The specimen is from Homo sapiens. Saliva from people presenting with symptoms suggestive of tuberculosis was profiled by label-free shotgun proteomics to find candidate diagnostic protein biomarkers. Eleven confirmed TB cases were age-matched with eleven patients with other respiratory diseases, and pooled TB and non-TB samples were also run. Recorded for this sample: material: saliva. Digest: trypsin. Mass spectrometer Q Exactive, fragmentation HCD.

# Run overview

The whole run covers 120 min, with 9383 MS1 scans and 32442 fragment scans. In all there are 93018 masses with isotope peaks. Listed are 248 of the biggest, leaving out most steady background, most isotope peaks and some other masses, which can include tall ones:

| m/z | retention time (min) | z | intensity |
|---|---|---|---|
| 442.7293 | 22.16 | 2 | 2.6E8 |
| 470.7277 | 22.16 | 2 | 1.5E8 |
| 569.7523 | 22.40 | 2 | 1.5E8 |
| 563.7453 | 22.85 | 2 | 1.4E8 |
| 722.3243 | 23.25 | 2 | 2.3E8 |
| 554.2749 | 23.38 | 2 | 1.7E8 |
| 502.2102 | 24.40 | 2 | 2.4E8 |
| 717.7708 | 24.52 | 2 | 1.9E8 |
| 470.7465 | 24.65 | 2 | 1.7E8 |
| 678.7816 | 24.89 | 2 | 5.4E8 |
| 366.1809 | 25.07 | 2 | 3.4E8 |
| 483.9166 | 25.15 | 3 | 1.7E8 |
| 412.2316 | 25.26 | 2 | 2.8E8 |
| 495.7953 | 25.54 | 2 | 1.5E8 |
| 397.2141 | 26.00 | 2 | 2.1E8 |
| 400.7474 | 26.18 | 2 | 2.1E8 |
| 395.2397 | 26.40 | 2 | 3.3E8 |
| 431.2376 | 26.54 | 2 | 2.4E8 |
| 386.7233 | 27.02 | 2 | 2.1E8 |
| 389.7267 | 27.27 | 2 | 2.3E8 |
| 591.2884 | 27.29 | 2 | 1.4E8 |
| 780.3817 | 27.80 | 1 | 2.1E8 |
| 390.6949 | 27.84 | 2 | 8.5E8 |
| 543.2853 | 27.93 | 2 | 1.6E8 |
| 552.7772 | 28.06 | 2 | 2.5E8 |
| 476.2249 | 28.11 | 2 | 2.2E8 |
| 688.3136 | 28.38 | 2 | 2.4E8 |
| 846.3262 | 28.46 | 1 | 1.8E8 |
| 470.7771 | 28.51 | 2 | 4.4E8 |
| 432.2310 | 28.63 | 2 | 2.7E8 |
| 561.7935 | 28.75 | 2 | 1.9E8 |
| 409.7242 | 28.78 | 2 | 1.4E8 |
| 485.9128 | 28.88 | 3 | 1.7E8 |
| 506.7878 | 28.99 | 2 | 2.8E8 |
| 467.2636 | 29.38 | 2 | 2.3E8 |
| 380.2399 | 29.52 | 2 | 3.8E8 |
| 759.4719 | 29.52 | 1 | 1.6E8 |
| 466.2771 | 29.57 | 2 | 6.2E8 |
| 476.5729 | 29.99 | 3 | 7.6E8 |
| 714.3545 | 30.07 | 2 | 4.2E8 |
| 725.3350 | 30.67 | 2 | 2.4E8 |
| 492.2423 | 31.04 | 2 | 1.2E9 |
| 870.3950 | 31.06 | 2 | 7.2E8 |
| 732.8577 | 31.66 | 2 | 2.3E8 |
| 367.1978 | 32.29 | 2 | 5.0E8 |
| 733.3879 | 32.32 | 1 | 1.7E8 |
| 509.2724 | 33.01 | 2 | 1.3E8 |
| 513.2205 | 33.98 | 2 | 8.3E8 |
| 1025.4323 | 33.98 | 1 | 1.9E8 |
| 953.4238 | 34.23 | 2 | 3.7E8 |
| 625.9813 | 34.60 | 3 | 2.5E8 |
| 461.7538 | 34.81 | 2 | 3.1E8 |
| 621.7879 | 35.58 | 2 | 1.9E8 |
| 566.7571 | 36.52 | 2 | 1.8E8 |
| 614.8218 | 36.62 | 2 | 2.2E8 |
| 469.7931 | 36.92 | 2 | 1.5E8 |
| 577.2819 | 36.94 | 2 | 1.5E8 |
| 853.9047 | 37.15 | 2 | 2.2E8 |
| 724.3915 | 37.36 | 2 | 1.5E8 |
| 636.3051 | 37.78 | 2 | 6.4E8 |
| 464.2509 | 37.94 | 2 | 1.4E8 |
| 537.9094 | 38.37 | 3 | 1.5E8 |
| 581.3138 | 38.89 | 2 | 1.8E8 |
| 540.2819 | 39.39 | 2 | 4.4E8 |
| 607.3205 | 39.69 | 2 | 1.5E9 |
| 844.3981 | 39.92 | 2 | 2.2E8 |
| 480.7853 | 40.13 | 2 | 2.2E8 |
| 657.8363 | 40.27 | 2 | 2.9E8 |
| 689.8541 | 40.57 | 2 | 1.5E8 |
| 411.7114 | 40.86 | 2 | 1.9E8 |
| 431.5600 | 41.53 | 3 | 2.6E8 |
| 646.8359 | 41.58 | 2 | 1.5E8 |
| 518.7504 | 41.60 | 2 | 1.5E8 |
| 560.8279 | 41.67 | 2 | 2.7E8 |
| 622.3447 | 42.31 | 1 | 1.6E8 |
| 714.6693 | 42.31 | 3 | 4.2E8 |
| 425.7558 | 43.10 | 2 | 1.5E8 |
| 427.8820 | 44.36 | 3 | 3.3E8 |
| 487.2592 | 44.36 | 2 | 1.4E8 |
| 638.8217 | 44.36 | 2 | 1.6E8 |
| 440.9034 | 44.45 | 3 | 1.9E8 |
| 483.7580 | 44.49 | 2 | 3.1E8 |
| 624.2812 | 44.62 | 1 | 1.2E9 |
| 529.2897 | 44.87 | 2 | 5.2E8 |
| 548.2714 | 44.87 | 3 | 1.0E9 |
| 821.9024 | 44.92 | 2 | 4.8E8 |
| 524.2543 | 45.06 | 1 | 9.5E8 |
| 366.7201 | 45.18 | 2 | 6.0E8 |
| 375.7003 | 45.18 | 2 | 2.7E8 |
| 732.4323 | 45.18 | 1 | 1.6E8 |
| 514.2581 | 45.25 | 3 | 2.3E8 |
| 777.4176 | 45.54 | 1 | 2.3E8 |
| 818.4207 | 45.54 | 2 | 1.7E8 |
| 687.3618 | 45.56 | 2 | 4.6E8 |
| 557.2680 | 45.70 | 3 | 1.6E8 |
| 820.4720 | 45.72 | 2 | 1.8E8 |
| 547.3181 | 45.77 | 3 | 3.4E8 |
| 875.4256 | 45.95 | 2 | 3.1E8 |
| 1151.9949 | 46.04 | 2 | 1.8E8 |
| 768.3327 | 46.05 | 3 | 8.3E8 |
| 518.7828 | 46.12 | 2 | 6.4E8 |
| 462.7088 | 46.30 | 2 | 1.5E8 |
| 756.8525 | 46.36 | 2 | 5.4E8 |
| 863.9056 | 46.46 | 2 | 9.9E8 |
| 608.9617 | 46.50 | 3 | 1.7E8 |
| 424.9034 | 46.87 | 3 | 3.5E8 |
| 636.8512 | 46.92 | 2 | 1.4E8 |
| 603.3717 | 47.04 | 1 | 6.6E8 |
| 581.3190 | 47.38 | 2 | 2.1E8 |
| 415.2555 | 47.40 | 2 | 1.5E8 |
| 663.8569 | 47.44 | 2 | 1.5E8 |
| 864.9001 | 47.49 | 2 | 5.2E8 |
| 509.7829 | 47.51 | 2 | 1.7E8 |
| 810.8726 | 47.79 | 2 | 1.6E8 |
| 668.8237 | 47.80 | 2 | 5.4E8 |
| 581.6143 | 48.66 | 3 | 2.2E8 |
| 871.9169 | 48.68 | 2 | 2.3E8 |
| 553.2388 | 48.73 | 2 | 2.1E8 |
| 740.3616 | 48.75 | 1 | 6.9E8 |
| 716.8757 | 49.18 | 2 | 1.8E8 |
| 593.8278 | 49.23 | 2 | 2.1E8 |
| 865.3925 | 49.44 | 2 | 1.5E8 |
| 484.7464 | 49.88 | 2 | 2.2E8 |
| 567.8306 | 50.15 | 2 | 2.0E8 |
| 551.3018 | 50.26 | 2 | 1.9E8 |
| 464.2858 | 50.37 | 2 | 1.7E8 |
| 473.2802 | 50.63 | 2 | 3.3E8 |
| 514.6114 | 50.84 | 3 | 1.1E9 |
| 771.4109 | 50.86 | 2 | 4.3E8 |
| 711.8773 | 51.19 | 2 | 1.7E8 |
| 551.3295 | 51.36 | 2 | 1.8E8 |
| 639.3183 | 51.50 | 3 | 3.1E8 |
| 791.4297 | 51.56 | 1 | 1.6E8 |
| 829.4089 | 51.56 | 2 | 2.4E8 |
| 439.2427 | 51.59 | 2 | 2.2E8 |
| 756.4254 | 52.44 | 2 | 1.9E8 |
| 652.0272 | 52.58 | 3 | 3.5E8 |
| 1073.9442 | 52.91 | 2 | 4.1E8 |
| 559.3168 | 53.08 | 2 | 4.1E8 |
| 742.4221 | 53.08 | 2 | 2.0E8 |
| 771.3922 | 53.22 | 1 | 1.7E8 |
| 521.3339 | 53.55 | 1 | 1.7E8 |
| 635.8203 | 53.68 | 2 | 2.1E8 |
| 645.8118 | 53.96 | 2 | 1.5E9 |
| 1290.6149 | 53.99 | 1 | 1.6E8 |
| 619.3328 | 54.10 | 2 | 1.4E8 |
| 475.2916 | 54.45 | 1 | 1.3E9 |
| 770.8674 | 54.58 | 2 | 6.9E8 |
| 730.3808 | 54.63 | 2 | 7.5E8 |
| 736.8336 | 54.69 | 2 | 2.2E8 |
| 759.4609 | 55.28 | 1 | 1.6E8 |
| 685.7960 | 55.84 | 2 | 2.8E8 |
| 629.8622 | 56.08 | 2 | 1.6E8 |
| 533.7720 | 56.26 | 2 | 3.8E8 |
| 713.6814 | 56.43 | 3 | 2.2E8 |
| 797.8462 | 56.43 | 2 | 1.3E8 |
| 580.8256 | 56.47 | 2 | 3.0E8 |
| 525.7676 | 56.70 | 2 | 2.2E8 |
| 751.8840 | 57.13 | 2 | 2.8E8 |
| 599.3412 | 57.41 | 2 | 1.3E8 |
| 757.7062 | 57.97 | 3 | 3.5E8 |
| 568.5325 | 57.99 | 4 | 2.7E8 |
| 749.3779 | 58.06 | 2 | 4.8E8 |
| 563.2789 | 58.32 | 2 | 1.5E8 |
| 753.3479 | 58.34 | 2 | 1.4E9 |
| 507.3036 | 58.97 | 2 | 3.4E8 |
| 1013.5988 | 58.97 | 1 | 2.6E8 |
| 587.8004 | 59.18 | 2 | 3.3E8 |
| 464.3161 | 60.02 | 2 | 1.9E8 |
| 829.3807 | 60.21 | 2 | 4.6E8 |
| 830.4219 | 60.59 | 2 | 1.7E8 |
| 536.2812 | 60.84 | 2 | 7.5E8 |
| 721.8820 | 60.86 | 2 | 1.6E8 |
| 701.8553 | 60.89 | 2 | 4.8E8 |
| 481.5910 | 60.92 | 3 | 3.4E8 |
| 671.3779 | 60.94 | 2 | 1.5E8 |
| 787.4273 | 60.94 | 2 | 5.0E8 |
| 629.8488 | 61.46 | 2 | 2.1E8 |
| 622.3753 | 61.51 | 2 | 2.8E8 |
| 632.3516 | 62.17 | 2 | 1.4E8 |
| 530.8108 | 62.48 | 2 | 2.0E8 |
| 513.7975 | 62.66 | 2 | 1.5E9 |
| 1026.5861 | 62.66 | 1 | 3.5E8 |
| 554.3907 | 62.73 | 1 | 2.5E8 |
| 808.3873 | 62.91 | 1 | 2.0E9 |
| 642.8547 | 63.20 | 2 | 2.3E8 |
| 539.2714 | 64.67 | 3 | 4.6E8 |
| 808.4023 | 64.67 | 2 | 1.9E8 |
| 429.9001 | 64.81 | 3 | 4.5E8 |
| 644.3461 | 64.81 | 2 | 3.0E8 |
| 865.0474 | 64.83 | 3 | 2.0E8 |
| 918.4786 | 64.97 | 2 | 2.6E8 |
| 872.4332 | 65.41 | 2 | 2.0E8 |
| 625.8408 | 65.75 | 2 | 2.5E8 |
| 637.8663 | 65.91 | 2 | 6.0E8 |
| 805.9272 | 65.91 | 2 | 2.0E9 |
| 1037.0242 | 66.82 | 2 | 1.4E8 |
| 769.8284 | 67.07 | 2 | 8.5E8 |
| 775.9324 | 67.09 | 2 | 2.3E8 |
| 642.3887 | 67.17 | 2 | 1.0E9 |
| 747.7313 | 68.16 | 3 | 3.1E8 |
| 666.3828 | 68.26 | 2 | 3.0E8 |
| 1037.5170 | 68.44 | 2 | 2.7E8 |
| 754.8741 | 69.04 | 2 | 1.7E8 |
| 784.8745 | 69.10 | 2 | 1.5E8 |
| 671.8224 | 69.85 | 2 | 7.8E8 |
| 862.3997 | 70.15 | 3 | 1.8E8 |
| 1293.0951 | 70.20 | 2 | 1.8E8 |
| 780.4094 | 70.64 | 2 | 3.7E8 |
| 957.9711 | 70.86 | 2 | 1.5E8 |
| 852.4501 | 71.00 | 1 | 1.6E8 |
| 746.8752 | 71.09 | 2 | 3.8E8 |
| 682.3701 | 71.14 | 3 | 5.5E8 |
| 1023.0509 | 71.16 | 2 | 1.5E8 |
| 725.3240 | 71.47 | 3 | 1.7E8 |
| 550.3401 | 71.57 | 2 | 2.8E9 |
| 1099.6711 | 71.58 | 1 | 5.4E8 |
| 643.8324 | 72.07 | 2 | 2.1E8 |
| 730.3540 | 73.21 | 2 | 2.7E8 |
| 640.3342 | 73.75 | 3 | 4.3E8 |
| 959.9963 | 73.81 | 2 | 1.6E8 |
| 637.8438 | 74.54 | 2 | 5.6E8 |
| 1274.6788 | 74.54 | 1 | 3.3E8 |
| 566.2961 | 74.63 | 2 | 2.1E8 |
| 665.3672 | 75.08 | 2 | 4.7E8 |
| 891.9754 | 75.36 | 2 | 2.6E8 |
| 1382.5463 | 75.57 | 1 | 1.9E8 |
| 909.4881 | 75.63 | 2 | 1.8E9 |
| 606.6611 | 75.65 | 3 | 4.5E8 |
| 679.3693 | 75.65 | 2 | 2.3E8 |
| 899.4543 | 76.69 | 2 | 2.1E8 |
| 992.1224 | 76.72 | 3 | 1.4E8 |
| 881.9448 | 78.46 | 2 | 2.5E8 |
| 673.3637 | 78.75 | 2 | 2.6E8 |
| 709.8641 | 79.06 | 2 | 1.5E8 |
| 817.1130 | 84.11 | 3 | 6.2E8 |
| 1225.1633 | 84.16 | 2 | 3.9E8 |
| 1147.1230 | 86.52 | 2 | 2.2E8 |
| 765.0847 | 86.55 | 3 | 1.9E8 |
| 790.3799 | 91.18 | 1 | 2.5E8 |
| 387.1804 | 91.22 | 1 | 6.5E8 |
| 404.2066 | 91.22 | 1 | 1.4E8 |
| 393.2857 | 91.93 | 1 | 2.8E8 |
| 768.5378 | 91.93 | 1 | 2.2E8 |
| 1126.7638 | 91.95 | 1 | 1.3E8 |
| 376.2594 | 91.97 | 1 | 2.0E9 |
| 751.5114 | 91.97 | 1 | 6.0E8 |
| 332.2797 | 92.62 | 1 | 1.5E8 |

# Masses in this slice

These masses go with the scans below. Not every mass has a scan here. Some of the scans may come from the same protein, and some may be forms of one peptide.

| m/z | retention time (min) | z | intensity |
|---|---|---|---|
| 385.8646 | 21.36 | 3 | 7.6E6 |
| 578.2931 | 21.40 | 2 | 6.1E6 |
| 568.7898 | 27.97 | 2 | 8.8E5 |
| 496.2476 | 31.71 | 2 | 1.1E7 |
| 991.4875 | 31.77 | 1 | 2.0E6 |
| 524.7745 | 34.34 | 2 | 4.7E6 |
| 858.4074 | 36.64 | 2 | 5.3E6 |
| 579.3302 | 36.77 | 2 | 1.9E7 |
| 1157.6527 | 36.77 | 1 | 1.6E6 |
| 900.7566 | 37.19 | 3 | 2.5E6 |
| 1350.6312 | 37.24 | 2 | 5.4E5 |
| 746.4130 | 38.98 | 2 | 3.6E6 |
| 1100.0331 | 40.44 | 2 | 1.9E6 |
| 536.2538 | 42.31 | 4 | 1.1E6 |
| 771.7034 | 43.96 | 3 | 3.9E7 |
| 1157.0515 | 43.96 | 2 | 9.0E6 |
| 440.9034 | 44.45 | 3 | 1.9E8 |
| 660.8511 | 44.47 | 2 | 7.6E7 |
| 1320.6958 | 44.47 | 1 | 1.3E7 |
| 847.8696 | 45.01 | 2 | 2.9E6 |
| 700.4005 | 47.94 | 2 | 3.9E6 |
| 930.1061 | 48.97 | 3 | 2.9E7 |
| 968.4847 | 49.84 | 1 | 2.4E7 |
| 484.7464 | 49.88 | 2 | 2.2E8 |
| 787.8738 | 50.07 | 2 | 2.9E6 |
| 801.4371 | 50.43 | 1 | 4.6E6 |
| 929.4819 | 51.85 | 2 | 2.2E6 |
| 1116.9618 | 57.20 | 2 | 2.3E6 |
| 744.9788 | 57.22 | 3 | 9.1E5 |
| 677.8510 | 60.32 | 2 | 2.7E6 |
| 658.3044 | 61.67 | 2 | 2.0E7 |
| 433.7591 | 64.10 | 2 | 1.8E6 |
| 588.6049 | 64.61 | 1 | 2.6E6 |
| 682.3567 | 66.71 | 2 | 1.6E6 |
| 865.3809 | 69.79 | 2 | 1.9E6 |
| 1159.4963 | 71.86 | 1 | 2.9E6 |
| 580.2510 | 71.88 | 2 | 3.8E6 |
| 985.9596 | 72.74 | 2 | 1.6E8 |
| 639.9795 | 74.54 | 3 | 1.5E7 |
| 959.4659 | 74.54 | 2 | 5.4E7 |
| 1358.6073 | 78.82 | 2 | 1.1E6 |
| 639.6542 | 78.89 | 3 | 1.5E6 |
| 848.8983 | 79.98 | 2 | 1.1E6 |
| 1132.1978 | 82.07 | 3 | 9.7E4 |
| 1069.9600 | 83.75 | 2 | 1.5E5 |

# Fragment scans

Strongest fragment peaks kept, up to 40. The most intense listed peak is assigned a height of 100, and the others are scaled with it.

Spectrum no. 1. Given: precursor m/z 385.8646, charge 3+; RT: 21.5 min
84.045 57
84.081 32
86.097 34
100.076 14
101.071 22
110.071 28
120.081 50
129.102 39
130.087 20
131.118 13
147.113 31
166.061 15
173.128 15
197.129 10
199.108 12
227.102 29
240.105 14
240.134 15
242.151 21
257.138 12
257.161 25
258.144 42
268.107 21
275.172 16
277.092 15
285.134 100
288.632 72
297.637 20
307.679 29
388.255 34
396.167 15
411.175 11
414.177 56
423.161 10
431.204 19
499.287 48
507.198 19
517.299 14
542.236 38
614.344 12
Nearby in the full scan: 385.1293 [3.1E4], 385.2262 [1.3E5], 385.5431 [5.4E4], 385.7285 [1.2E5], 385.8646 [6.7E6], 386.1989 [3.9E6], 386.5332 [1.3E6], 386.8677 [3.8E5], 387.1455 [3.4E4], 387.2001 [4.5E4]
Call: FHEQPELQK
Confidence in the match: very high
Ion assignments:
285.134	b2
84.045	imm E-H2O
414.177	b3
120.081	imm F
499.287	y4-H2O
258.144	y2-NH3
129.102	y1-H2O
542.236	b4
388.255	y3
86.097	imm L/I
84.081	imm K-NH3
147.113	y1
227.102	int PE
307.679	y5^2+
110.071	imm H
257.161	y2-H2O
101.071	imm Q
242.151	int LQ
130.087	y1-NH3
275.172	y2
396.167	b3-H2O
517.299	y4
257.138	a2
199.108	int PE-CO

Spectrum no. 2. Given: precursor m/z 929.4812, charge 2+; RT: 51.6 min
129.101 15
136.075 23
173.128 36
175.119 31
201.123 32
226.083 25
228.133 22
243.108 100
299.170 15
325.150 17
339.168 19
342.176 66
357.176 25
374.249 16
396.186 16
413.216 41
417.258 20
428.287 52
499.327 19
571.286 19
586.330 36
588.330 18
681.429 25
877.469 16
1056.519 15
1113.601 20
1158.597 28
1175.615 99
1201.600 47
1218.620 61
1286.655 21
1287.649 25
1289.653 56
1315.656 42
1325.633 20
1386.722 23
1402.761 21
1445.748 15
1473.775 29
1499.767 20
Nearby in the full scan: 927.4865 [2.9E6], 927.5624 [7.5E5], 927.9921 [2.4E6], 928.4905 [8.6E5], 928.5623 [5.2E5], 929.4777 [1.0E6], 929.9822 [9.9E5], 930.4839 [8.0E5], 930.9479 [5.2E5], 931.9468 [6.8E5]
Call: no peptide assigned

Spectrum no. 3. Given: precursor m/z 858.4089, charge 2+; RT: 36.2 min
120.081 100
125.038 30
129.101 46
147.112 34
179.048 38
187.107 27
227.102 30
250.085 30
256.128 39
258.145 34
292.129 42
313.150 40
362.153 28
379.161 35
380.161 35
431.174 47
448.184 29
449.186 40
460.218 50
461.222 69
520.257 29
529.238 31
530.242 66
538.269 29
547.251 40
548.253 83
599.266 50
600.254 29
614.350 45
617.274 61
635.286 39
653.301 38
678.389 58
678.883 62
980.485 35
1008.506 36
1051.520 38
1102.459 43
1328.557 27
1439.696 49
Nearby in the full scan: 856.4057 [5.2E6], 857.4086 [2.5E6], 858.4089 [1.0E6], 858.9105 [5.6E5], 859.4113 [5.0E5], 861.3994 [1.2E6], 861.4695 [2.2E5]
Call: LDTC(+57.02)AFHEQPELQK
Confidence in the match: moderate
Ion assignments:
120.081	imm F
129.101	y1-H2O
614.350	y5
1102.459	b9
1008.506	y8
147.112	y1
258.145	y2-NH3
600.254	b10^2+
1328.557	b11

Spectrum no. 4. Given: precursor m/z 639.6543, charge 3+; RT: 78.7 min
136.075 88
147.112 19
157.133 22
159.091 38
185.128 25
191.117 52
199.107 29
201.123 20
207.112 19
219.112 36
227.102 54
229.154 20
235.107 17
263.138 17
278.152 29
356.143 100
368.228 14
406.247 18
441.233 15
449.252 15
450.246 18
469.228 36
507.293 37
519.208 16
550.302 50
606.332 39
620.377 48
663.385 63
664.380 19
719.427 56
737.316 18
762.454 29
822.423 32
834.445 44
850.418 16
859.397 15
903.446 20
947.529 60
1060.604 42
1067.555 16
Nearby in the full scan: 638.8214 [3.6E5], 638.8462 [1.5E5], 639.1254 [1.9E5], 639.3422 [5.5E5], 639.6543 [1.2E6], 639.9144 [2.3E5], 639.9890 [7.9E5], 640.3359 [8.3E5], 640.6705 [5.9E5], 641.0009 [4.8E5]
Call: AFYPEEISSMVLTK(+43.01)MK
Confidence in the match: high
Ion assignments:
356.143	int PEE
136.075	imm Y
663.385	y5
191.117	a2
550.302	y4
469.228	int PEEI
219.112	b2
762.454	y6
278.152	y2
147.112	y1
737.316	b6
1067.555	y9
519.208	int YPEE
449.252	y3

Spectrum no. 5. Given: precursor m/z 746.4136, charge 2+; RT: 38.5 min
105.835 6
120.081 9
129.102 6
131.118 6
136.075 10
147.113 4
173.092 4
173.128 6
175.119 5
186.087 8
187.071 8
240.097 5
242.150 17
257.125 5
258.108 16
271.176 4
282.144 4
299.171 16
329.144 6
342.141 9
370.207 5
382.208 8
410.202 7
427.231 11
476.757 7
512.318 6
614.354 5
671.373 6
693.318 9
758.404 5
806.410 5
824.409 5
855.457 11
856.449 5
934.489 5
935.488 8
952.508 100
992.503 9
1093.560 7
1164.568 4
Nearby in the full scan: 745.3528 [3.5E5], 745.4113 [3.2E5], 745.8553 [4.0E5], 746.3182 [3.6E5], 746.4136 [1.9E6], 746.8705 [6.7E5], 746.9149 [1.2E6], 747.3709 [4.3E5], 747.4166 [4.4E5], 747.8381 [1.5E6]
Call: LQQGIPPSGPAGELK
Confidence in the match: very high
Ion assignments:
952.508	y10
242.150	b2
299.171	int QGI
258.108	int AGE
855.457	y9
427.231	b4
935.488	y10-NH3
187.071	int GE
186.087	int QG
410.202	b4-NH3
476.757	y10^2+
671.373	y7
129.102	y1-H2O
257.125	int QQ
614.354	y6
758.404	y8
934.489	y10-H2O
370.207	b3
240.097	int AGE-H2O
282.144	int PPS
147.113	y1

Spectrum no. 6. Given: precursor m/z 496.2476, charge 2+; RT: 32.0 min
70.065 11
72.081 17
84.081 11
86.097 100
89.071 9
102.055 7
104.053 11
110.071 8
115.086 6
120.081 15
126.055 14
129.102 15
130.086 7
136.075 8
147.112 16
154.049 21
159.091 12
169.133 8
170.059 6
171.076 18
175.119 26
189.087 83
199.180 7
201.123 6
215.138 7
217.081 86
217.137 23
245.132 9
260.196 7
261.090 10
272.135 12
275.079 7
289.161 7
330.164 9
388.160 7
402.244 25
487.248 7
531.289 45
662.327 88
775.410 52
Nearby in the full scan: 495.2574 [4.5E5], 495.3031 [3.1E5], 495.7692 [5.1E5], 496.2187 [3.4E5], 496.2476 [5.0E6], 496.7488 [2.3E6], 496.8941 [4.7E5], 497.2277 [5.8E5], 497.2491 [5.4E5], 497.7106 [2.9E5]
Call: SEIMELNR
Confidence in the match: very high
Ion assignments:
86.097	imm L/I
662.327	y5
217.081	b2
189.087	a2
775.410	y6
531.289	y4
175.119	y1
402.244	y3
217.137	int IM-CO
272.135	y2-NH3
104.053	imm M
261.090	int ME
245.132	int IM
330.164	b3
289.161	y2
102.055	imm E

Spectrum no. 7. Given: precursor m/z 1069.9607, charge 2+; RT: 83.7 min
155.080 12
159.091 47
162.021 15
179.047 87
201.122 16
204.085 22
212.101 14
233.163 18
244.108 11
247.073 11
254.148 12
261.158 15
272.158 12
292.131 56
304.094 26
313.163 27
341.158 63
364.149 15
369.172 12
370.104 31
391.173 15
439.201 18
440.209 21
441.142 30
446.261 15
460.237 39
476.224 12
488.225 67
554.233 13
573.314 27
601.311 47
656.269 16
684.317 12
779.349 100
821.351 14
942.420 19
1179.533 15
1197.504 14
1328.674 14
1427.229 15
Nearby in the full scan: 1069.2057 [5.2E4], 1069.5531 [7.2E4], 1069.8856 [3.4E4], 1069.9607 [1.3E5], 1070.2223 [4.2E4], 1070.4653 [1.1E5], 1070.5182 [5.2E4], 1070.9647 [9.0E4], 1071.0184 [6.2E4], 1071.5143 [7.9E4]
Call: DMGLTSSFESAAYPGWFLC(+57.02)
Confidence in the match: high
Ion assignments:
779.349	y6
179.047	y1
488.225	int PGWF
341.158	int PGW
292.131	y2
159.091	imm W
601.311	int PGWFL
304.094	b3
942.420	y7
439.201	y3
391.173	int GWF
364.149	int SFE
821.351	b8-H2O
1197.504	b12
272.158	int GLT
254.148	int GLT-H2O
247.073	b2

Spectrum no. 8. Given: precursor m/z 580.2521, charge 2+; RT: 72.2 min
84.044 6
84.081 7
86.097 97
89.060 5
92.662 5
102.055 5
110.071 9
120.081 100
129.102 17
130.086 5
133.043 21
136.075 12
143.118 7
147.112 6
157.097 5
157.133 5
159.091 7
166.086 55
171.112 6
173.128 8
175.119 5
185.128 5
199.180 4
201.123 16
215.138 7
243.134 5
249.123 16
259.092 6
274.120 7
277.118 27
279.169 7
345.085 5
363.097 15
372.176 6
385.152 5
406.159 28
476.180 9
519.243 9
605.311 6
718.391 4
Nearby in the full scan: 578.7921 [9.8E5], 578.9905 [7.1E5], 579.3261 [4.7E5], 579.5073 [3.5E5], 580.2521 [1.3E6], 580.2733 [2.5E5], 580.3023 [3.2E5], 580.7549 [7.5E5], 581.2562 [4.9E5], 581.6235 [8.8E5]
Call: FEELC(+57.02)SDLF
Confidence in the match: very high
Ion assignments:
120.081	imm F
86.097	imm L/I
166.086	y1
406.159	b3
277.118	b2
133.043	imm C(cam)
249.123	a2
363.097	int C(+57.02)SD
519.243	b4
476.180	int LC(+57.02)SD
274.120	int LC(+57.02)
279.169	y2
215.138	int EL-CO
372.176	int EEL
84.044	imm E-H2O
259.092	int EE
345.085	int C(+57.02)SD-H2O
243.134	int EL
102.055	imm E

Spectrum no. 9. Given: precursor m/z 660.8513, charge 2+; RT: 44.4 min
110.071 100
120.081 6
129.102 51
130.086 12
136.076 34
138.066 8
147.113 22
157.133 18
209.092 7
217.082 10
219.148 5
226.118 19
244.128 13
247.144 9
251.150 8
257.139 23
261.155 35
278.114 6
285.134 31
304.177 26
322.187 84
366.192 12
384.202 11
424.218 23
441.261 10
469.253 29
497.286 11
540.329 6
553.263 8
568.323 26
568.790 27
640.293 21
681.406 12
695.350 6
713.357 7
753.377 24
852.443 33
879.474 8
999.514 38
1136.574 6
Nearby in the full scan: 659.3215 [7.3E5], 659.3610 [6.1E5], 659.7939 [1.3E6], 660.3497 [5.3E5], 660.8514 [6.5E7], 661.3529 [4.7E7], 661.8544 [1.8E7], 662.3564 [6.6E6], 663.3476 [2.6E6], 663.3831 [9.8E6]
Call: ALHFVISEYNK
Confidence in the match: very high
Ion assignments:
110.071	imm H
322.187	b3
129.102	y1-H2O
999.514	y8
261.155	y2
136.076	imm Y
852.443	y7
285.134	int HF
469.253	b4
568.790	y9^2+
304.177	b3-H2O
568.323	b5
753.377	y6
257.139	int HF-CO
424.218	y3
147.113	y1
640.293	y5
157.133	a2
244.128	y2-NH3
681.406	b6
130.086	y1-NH3
497.286	int LHFV
384.202	int HFV
441.261	a4
217.082	int SE
247.144	int FV
879.474	b8-H2O
553.263	y4
251.150	int LH
540.329	a5
1136.574	y9
120.081	imm F
278.114	int YN
219.148	int FV-CO

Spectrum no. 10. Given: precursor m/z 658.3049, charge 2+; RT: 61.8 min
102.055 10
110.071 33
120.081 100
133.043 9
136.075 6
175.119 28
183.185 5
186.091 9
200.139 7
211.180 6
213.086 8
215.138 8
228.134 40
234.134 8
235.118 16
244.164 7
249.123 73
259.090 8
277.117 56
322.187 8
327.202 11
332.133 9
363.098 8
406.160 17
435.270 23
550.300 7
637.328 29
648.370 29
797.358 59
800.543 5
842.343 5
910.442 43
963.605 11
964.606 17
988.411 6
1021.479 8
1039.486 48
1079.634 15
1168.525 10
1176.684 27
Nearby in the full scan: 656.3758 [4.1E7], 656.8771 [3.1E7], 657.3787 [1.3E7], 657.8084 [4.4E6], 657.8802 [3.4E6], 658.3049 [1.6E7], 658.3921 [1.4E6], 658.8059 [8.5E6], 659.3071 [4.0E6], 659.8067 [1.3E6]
Relative to scan 8, this peptide measures about 156.11 Da heavier. The peaks in common include that scan's b2 and b3. Moved by the same mass: that scan's y1 to 322.187 (y2 here), y2 to 435.270 (y3 here).
Call: FEELC(+57.02)SDLFR
Confidence in the match: very high
Ion assignments:
120.081	imm F
249.123	a2
797.358	y6
277.117	b2
1039.486	y8
910.442	y7
637.328	y5
175.119	y1
435.270	y3
406.160	b3
102.055	imm E
1168.525	y9
133.043	imm C(cam)
363.098	int C(+57.02)SD
1021.479	y8-H2O
322.187	y2
259.090	int EE
550.300	y4

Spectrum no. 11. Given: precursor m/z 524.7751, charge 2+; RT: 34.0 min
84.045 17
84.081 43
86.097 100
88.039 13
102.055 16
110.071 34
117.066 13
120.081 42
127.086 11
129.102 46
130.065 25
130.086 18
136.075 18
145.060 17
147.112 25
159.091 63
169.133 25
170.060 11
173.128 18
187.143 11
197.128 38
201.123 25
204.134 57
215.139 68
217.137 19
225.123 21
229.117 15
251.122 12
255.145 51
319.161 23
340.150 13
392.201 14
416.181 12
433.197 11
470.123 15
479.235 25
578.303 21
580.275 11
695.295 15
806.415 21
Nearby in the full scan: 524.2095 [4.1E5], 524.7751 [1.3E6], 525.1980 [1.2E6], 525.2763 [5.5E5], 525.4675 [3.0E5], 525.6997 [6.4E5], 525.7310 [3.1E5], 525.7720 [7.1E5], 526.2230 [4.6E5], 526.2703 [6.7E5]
Call: ELDLVSHHV
Confidence in the match: very high
Ion assignments:
86.097	imm L/I
215.139	a2
255.145	y2
110.071	imm H
479.235	y4
806.415	y7
578.303	y5
225.123	b2-H2O
84.045	imm E-H2O
102.055	a1
392.201	y3
340.150	b3-H2O
88.039	imm D

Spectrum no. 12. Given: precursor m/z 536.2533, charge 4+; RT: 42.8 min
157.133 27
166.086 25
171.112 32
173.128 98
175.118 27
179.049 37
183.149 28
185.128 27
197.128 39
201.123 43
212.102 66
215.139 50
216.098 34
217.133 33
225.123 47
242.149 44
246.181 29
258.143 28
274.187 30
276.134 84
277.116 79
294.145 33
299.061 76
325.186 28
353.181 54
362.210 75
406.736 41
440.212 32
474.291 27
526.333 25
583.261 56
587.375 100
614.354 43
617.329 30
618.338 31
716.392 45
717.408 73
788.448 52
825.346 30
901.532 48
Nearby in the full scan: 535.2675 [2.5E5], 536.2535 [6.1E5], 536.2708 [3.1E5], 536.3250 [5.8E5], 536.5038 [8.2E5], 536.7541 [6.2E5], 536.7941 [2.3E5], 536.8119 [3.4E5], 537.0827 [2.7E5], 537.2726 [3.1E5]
Call: SQPNLDTC(+57.02)AFHEQPELQK
Confidence in the match: low
Ion assignments:
614.354	y5
216.098	b2
258.143	y2-NH3

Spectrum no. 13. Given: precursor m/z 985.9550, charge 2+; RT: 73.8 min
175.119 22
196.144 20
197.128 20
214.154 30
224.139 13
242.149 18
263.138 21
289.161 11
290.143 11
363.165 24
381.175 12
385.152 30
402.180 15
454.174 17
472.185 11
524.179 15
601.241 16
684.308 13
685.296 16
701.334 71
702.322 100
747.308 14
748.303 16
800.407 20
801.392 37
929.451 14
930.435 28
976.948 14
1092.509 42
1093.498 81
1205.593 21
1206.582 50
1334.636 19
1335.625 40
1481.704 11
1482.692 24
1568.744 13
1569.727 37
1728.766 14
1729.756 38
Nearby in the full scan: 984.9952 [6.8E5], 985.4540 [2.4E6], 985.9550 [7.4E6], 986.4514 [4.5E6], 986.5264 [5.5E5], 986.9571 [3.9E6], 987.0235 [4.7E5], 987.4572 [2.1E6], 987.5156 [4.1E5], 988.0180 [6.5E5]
Call: QLC(+57.02)SFEIYEVPWEDR
Confidence in the match: very high
Ion assignments:
702.322	y5
1093.498	y8
1206.582	y9
1335.625	y10
1729.756	y13
1569.727	y12
801.392	y6
385.152	b3-NH3
214.154	a2
930.435	y7
1482.692	y11
175.119	y1
197.128	int VP
242.149	b2
685.296	y5-NH3
748.303	b6-NH3
402.180	b3
524.179	int C(+57.02)SFE
976.948	p-H2O^2+
747.308	b6-H2O
224.139	b2-H2O
684.308	y5-H2O
472.185	b4-NH3
290.143	y2

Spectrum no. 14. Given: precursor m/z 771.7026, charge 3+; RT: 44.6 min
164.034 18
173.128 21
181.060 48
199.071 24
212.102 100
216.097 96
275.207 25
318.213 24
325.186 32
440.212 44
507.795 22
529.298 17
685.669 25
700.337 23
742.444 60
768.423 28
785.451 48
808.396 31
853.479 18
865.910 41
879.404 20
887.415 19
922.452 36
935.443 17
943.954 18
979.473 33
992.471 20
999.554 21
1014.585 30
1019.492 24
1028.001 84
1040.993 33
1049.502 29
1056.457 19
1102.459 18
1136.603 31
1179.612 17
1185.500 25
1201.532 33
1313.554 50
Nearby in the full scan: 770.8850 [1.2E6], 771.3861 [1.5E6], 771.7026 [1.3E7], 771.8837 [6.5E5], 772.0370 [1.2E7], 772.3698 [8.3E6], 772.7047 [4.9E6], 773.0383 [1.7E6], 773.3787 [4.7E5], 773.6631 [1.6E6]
Call: unassigned

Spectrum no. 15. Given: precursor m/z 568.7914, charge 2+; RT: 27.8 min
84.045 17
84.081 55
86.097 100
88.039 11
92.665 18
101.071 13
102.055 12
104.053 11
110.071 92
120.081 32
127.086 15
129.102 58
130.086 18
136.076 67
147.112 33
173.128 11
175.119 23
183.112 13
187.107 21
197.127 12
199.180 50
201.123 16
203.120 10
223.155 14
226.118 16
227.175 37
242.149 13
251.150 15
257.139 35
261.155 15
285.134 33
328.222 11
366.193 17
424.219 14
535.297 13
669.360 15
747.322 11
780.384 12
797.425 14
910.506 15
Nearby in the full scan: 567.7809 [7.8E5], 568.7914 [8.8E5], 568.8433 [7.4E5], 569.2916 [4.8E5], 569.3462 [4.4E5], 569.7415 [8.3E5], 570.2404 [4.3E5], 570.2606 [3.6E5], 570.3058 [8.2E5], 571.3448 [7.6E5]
Relative to scan 9, the neutral mass is about 184.12 Da lighter. The peaks in common include that scan's y1, y2 and y3. Shifted by that mass: that scan's b4 to 285.134 (b2 here).
Call: HFVISEYNK
Confidence in the match: very high
Ion assignments:
86.097	imm L/I
110.071	imm H
136.076	imm Y
129.102	y1-H2O
84.081	imm K-NH3
257.139	a2
285.134	b2
147.112	y1
120.081	imm F
130.086	y1-NH3
366.193	b3-H2O
84.045	imm E-H2O
201.123	int IS
261.155	y2
424.219	y3
183.112	int IS-H2O
102.055	imm E
173.128	int IS-CO

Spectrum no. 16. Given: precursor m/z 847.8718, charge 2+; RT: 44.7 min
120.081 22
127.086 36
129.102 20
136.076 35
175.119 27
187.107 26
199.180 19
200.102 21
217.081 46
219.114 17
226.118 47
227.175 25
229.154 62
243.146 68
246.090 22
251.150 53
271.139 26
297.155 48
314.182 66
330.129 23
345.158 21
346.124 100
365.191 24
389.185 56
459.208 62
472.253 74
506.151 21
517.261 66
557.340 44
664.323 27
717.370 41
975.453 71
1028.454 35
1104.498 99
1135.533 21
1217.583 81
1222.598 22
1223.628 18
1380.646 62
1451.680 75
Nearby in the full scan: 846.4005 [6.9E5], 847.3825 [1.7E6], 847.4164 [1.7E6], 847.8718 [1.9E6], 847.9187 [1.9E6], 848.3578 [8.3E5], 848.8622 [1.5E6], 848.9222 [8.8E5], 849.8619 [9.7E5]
Call: AGGYGGGFGGSYGGGFGGGR
Confidence in the match: low
Ion assignments:
136.076	imm Y
1028.454	y12
664.323	y8
175.119	y1
120.081	imm F

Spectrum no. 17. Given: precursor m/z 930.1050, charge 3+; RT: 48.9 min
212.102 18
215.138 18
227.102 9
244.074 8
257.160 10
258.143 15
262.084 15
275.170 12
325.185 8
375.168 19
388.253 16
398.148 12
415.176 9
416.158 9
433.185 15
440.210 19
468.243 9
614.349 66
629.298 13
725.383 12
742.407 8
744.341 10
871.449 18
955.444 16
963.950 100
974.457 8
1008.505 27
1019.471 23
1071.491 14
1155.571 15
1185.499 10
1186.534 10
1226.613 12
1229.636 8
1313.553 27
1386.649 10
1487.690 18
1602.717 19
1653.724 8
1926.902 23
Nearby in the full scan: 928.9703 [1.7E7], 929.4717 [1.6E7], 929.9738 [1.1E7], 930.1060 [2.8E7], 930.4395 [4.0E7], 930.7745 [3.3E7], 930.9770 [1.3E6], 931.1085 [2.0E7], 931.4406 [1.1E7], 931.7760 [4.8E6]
Call: no reliable match

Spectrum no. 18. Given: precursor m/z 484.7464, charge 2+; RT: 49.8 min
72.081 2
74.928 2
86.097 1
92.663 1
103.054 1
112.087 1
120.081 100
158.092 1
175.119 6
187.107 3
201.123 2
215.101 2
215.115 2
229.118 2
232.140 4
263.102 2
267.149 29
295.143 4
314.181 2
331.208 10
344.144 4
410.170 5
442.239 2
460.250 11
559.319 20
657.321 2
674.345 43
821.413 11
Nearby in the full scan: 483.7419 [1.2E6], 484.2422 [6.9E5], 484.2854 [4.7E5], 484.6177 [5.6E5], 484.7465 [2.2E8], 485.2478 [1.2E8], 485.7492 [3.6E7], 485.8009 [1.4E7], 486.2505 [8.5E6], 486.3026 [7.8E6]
Call: FFDVEVGR
Confidence in the match: very high
Ion assignments:
120.081	imm F
674.345	y6
267.149	a2
559.319	y5
460.250	y4
821.413	y7
331.208	y3
175.119	y1
410.170	b3
344.144	int DVE
295.143	b2
232.140	y2
187.107	int DV-CO
314.181	y3-NH3
72.081	imm V
263.102	int FD
229.118	int VE
442.239	y4-H2O
657.321	y6-NH3
215.115	y2-NH3
201.123	int VE-CO
215.101	int DV
112.087	imm R-NH3
158.092	y1-NH3

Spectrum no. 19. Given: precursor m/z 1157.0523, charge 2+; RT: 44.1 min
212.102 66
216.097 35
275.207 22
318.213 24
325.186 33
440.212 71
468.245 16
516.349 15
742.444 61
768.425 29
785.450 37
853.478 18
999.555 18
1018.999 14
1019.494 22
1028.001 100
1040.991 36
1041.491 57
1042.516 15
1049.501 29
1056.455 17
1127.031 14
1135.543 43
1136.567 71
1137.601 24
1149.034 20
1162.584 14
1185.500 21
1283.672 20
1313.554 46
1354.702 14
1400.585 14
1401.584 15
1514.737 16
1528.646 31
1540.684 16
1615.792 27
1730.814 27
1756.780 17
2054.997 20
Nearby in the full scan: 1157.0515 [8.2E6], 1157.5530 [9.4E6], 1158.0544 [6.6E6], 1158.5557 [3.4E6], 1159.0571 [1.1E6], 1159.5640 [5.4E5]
Call: none found

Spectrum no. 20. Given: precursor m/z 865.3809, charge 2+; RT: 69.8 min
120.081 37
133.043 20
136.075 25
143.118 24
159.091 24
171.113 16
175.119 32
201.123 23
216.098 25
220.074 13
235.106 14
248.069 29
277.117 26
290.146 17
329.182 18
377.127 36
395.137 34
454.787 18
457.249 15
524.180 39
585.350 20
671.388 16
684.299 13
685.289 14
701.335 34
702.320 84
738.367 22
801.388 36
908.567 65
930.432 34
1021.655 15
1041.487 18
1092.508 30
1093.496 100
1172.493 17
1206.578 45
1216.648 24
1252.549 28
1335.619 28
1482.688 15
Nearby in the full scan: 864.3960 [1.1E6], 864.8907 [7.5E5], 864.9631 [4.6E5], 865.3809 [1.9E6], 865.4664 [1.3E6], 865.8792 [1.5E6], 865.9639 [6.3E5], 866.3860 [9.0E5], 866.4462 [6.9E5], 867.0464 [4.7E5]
Relative to scan 13, the neutral mass is about 241.15 Da lighter. Shared peaks include scan 13's y2, y5, y6, y7, y8, y9, y10 and y11.
Call: C(+57.02)SFEIYEVPWEDR
Confidence in the match: very high
Ion assignments:
1093.496	y8
702.320	y5
1206.578	y9
524.180	b4
120.081	imm F
377.127	b3-H2O
801.388	y6
395.137	b3
930.432	y7
175.119	y1
248.069	b2
1335.619	y10
277.117	int FE
136.075	imm Y
159.091	imm W
133.043	a1
290.146	y2
1482.688	y11
235.106	int SF
685.289	y5-NH3
220.074	a2

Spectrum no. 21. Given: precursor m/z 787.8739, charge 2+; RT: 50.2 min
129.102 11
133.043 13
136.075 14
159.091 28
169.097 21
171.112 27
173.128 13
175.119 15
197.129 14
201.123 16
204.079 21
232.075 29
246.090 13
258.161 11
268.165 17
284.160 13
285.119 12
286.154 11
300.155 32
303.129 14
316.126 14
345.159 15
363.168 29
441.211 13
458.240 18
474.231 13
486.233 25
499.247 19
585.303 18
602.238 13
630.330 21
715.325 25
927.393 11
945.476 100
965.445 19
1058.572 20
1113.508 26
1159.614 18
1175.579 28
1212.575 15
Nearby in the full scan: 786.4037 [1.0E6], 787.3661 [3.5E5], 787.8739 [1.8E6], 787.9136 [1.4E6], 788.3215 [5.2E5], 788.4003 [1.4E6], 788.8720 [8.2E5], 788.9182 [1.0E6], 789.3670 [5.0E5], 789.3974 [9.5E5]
Call: AGDKDDITEPAVC(+57.02)AL
Confidence in the match: high
Ion assignments:
363.168	y3
1113.508	b11
715.325	b7
630.330	y6
1212.575	b12
345.159	y3-H2O
133.043	imm C(cam)
602.238	b6
927.393	b9-H2O

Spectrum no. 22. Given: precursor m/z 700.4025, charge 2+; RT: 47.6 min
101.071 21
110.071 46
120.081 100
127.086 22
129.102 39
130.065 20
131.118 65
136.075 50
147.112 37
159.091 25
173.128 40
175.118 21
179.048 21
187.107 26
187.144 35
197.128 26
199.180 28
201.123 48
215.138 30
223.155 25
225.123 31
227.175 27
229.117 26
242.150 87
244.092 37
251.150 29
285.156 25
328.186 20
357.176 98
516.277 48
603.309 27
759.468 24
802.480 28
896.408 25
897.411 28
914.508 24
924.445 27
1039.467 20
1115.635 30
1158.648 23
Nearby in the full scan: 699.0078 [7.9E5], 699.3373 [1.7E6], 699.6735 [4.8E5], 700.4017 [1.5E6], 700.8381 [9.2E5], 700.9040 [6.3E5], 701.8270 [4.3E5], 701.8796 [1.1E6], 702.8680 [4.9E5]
Call: LQDLQTALQK(+43.01)AK
Confidence in the match: very low
Ion assignments:
357.176	b3
242.150	b2
201.123	y2-NH3
129.102	y1-H2O
147.112	y1
225.123	b2-NH3
802.480	y7
1158.648	y10
101.071	imm Q

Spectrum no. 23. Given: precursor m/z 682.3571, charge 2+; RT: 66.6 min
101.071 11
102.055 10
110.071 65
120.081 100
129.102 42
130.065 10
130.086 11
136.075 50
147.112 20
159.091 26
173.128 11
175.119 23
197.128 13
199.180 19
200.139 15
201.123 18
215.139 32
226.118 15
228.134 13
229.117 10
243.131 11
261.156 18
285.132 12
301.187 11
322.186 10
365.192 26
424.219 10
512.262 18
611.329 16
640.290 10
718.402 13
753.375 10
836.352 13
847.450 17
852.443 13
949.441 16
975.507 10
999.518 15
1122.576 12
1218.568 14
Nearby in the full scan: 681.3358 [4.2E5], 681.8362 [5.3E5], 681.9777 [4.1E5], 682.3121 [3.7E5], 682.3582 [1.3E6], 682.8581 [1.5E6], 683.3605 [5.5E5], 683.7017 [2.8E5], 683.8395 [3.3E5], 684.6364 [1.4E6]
Against scan 9, the neutral mass is about 43.01 Da heavier. Recurring here: that scan's y1, y2, y3, y5, y6, y7 and y8. Moved by the same mass: scan 9's b3 to 365.192, b4 to 512.262, b5 to 611.329.
Call: (+43.01)-ALHFVISEYNK
Confidence in the match: high
Ion assignments:
120.081	imm F
110.071	imm H
136.075	imm Y
129.102	y1-H2O
365.192	b3
147.112	y1
201.123	int IS
261.156	y2
512.262	b4
611.329	b5
200.139	a2
999.518	y8
228.134	b2
852.443	y7
285.132	int HF
130.086	y1-NH3
173.128	int IS-CO
424.219	y3
753.375	y6
102.055	imm E
640.290	y5

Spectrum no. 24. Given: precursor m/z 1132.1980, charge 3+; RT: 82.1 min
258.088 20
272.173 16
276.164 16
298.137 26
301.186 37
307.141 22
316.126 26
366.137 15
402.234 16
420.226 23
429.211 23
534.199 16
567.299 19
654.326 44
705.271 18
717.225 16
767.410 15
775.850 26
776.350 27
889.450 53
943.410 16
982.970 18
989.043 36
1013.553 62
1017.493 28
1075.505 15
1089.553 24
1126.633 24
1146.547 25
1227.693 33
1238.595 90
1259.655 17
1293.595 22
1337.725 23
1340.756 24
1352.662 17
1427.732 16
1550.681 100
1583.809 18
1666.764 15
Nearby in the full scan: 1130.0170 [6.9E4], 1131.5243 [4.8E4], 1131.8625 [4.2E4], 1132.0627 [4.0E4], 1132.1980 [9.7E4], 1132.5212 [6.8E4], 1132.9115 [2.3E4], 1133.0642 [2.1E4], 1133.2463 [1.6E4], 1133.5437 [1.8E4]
Call: WELLQQQTTGSGPSSLEPC(+57.02)FESYISFLC(+57.02)K with an M+2 precursor
Confidence in the match: low
Alternatives: WELLQQQ(+0.98)TTGSGPSSLEPC(+57.02)FESYISFLC(+57.02)K with an M+1 precursor [very low]; WELLQQ(+0.98)QTTGSGPSSLEPC(+57.02)FESYISFLC(+57.02)K with an M+1 precursor [very low]; WELLQ(+0.98)QQTTGSGPSSLEPC(+57.02)FESYISFLC(+57.02)K with an M+1 precursor [very low]
A deamidated peptide is hard to tell from a heavier isotope of the unmodified one.
Ion assignments, taking the likeliest candidate:
1550.681	y12
654.326	y5
1017.493	y8
776.350	y12^2+ isotope
316.126	b2
775.850	y12^2+
1146.547	y9
420.226	y3
429.211	b3
1293.595	y10
307.141	y2
567.299	y4
534.199	int EPC(+57.02)F
767.410	y6

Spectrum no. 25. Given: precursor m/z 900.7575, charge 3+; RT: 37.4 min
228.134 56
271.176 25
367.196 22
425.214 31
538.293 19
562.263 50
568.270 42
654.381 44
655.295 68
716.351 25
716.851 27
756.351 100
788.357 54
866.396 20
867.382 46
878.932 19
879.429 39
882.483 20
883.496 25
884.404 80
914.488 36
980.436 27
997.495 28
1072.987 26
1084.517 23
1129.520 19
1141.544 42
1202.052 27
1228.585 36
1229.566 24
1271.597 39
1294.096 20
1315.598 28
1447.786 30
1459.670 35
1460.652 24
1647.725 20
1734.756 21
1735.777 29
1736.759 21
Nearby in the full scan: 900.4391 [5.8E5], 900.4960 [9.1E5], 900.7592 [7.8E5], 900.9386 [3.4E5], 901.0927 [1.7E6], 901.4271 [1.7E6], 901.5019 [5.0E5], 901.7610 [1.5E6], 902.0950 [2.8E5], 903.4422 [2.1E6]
Call: LGGAGSISVSHSGMGSSSGSIQTSGGSGYK
Confidence in the match: very high
Ion assignments:
756.351	y8
884.404	y9
655.295	y7
228.134	b3
562.263	y12-H2O^2+
867.382	y9-NH3
568.270	y6
1141.544	y12
1228.585	y13
1459.670	y16
425.214	b6-H2O
1315.598	y14
997.495	y10
1072.987	y23^2+
1084.517	y11
367.196	y3
1734.756	y19
1294.096	y29^2+
1647.725	y18
866.396	y9-H2O
538.293	b7-H2O
1129.520	y24^2+

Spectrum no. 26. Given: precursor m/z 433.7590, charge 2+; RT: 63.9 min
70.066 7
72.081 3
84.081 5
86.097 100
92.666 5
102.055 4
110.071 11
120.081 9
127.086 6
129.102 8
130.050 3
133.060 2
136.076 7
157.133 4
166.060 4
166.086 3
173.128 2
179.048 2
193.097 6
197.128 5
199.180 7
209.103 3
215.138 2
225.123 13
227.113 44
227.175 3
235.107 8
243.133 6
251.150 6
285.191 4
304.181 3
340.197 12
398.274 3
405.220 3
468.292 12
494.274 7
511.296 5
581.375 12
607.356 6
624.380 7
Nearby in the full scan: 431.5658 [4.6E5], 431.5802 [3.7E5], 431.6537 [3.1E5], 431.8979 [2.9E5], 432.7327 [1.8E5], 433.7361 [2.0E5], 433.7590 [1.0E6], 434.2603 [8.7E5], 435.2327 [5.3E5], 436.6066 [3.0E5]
Call: not identified

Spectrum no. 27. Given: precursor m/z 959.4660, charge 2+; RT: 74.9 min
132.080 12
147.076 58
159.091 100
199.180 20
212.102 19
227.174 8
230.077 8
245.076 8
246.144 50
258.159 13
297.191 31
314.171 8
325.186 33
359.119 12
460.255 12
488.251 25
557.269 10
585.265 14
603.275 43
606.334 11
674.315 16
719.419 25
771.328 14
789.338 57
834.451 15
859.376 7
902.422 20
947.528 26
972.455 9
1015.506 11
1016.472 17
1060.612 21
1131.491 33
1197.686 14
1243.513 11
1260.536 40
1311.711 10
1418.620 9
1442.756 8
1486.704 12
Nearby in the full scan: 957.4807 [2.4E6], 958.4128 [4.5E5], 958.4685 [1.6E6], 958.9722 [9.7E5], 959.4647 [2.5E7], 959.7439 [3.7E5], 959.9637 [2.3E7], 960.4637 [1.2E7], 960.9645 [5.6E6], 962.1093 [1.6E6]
Call: IIPGGIYDADLNDEWVQ
Confidence in the match: high
Ion assignments:
159.091	imm W
147.076	y1
246.144	y2
603.275	int PGGIYD
325.186	int IPGG
488.251	int PGGIY
199.180	a2
212.102	int PGG
359.119	int NDE
1486.704	b14
1015.506	b10
227.174	b2

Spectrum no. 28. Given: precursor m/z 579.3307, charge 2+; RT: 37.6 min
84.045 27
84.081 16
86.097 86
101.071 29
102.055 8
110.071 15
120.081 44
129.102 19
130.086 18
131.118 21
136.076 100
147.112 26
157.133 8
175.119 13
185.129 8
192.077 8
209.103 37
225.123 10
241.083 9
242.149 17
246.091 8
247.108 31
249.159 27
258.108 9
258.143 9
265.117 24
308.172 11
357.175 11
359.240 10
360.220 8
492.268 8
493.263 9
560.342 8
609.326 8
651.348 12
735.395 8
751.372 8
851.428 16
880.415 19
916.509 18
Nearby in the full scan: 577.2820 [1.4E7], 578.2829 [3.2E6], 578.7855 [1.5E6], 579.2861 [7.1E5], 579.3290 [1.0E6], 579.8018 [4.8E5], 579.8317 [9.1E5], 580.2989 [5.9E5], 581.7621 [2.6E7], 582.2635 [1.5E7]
Call: LQDLQTALQK
Confidence in the match: high
Ion assignments:
86.097	imm L/I
101.071	imm Q
84.045	imm Q-NH3
147.112	y1
129.102	y1-H2O
130.086	y1-NH3
916.509	y8
242.149	b2
84.081	imm K-NH3
357.175	b3
225.123	b2-NH3
258.143	y2-NH3
560.342	y5

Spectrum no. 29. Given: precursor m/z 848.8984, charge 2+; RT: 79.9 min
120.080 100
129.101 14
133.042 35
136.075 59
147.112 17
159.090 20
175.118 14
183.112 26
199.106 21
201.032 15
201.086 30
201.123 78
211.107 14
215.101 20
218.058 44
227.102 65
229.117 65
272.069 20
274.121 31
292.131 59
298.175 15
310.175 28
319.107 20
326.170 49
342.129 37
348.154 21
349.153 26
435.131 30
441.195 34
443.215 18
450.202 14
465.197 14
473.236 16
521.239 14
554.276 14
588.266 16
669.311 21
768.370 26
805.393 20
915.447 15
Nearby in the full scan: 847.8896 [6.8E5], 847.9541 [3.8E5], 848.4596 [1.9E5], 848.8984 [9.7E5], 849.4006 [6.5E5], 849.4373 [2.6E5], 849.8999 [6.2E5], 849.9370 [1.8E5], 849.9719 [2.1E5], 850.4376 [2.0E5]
Call: EVVDPEVFFNATGC(+57.02)L
Confidence in the match: very high
Ion assignments:
120.080	imm F
201.123	a2
229.117	b2
292.131	y2
326.170	int PEV
342.129	int DPE
133.042	imm C(cam)
441.195	int VDPE
274.121	y2-H2O
310.175	b3-H2O
768.370	b7
349.153	y3
669.311	b6
319.107	int TGC(+57.02)
443.215	b4
473.236	int PEVF
915.447	b8
450.202	y4
521.239	y5
211.107	b2-H2O

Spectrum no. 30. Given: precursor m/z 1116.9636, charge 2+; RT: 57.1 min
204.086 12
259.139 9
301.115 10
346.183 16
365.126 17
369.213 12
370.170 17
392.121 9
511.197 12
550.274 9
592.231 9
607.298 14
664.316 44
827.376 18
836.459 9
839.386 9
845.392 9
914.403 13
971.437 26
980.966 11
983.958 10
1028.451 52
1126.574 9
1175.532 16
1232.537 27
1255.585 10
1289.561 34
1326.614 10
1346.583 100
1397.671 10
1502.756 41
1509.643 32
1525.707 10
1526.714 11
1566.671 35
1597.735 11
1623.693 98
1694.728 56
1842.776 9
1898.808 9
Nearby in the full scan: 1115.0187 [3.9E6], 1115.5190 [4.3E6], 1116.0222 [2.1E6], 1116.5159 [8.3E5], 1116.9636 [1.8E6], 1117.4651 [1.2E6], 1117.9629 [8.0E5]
Call: SSC(+57.02)GFAGGYGGGFGGSYGGGFGGGR
Confidence in the match: very high
Ion assignments:
1346.583	y16
1623.693	y19
1694.728	y20
1028.451	y12
664.316	y8
1566.671	y18
1289.561	y15
1509.643	y17
1232.537	y14
971.437	y11
827.376	y9
365.126	int C(+57.02)GF
346.183	y4
1175.532	y13
607.298	y7
914.403	y10
1898.808	y22
550.274	y6
392.121	b4

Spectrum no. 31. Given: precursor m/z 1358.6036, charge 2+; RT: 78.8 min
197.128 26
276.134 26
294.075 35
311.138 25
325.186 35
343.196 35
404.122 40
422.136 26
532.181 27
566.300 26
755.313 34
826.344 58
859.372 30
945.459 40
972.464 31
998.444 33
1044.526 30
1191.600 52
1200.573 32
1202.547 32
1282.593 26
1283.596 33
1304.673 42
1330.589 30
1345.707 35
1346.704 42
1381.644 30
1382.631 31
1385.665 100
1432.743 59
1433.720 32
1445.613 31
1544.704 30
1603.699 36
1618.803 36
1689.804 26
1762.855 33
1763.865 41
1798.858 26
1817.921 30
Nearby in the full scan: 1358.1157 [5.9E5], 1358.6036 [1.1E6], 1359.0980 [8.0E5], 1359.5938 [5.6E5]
Call: LTQLPEN(+0.98)GGWNAPITDFYFQQC(+57.02)D with an M+1 precursor
Confidence in the match: low
Alternatives: LTQLPENGGWN(+0.98)APITDFYFQQC(+57.02)D with an M+1 precursor [very low]
Ion assignments, taking the likeliest candidate:
404.122	y3-H2O
294.075	y2
325.186	b3-H2O
343.196	b3
1283.596	b12 isotope
532.181	y4-H2O
1282.593	b12
422.136	y3
197.128	b2-H2O

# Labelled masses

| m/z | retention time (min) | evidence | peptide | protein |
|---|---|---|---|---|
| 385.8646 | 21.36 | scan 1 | FHEQPELQK | CST4 (or a close relative) |
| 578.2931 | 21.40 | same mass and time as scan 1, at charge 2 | FHEQPELQK | CST4 (or a close relative) |
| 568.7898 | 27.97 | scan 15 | HFVISEYNK | CST2 |
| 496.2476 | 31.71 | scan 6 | SEIMELNR | KRT76 (or a close relative), a contaminant |
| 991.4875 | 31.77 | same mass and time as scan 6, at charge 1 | SEIMELNR | KRT76 (or a close relative), a contaminant |
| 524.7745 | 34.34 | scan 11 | ELDLVSHHV | NUCB2 |
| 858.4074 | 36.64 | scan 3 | LDTC(+57.02)AFHEQPELQK (uncertain) | CST4 (or a close relative), if the peptide is right |
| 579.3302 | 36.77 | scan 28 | LQDLQTALQK | KRT76 (or a close relative), a contaminant |
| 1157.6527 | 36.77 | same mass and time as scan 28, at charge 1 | LQDLQTALQK | KRT76 (or a close relative), a contaminant |
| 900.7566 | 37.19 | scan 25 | LGGAGSISVSHSGMGSSSGSIQTSGGSGYK | KRT76 (or a close relative), a contaminant |
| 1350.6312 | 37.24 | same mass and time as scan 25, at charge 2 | LGGAGSISVSHSGMGSSSGSIQTSGGSGYK | KRT76 (or a close relative), a contaminant |
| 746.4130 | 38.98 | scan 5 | LQQGIPPSGPAGELK | NUCB2 |
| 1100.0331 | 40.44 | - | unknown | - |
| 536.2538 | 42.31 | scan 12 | SQPNLDTC(+57.02)AFHEQPELQK (uncertain) | CST4 (or a close relative), if the peptide is right |
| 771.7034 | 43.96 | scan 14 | unknown | - |
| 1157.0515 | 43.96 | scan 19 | unknown | - |
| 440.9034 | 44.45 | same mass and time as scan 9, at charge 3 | ALHFVISEYNK | CST2 |
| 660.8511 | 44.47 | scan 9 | ALHFVISEYNK | CST2 |
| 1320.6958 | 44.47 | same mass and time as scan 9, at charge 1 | ALHFVISEYNK | CST2 |
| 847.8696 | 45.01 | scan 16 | AGGYGGGFGGSYGGGFGGGR (uncertain) | KRT76 (or a close relative), a contaminant, if the peptide is right |
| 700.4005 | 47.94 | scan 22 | LQDLQTALQK(+43.01)AK (only a guess) | KRT76 (or a close relative), a contaminant, if the peptide is right |
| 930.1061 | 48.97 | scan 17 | unknown | - |
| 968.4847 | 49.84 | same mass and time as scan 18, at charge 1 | FFDVEVGR | CST4 (or a close relative) |
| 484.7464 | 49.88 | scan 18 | FFDVEVGR | CST4 (or a close relative) |
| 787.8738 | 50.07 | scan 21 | AGDKDDITEPAVC(+57.02)AL | JUP |
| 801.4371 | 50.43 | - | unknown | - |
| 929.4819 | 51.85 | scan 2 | unknown | - |
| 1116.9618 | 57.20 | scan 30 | SSC(+57.02)GFAGGYGGGFGGSYGGGFGGGR | KRT76 (or a close relative), a contaminant |
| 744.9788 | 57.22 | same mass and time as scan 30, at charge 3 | SSC(+57.02)GFAGGYGGGFGGSYGGGFGGGR | KRT76 (or a close relative), a contaminant |
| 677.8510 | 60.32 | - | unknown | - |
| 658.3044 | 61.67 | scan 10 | FEELC(+57.02)SDLFR | HSPA1A (or a close relative) |
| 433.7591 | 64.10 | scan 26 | unknown | - |
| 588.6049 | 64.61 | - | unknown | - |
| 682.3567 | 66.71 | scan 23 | (+43.01)-ALHFVISEYNK | CST2 |
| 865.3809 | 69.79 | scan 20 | C(+57.02)SFEIYEVPWEDR | CST4 |
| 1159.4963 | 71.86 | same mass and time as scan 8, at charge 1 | FEELC(+57.02)SDLF | HSPA1A (or a close relative) |
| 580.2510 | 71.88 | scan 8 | FEELC(+57.02)SDLF | HSPA1A (or a close relative) |
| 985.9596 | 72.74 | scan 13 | QLC(+57.02)SFEIYEVPWEDR | CST4 |
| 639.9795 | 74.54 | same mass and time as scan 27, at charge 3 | IIPGGIYDADLNDEWVQ | CST4 |
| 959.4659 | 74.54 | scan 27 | IIPGGIYDADLNDEWVQ | CST4 |
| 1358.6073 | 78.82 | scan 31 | LTQLPEN(+0.98)GGWNAPITDFYFQQC(+57.02)D with an M+1 precursor (only a guess) | IL36RN, if the peptide is right |
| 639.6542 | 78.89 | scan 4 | AFYPEEISSMVLTK(+43.01)MK | HSPA1A |
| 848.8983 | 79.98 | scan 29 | EVVDPEVFFNATGC(+57.02)L | PKP1 |
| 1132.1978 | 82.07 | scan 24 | WELLQQQTTGSGPSSLEPC(+57.02)FESYISFLC(+57.02)K with an M+2 precursor (uncertain) | KRT76 (or a close relative), a contaminant |
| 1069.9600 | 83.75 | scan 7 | DMGLTSSFESAAYPGWFLC(+57.02) | IL36RN |

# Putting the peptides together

- Scans 1, 13, 18, 20 and 27: 5 peptides of Cystatin-S (CST4, P01036). These scans cover residues 29-45, 84-91, 106-114 and 116-130 of its 141 residues. 2 of the peptides could also come from a close relative. Scans 3 and 12 may belong here too.
- Scans 4, 8 and 10: 3 peptides of Heat shock 70 kDa protein 1A (HSPA1A, P0DMV8). These scans cover residues 113-128 and 302-311 of its 641 residues. 2 of the peptides could also come from a close relative.
- Scans 5 and 11: 2 peptides of Nucleobindin-2 (NUCB2, P80303). These scans cover residues 91-99 and 401-415 of its 420 residues.
- Scans 6, 24, 25, 28 and 30: 5 peptides of Keratin, type II cytoskeletal 2 oral (KRT76, Q01546), a common contaminant. These scans cover residues 86-110, 215-243, 399-406, 447-456 and 585-614 of its 638 residues. Scans 16 and 22 may belong here too.
- Scans 9, 15 and 23: 2 peptides of Cystatin-SA (CST2, P09228). These scans cover residues 47-57 of its 141 residues.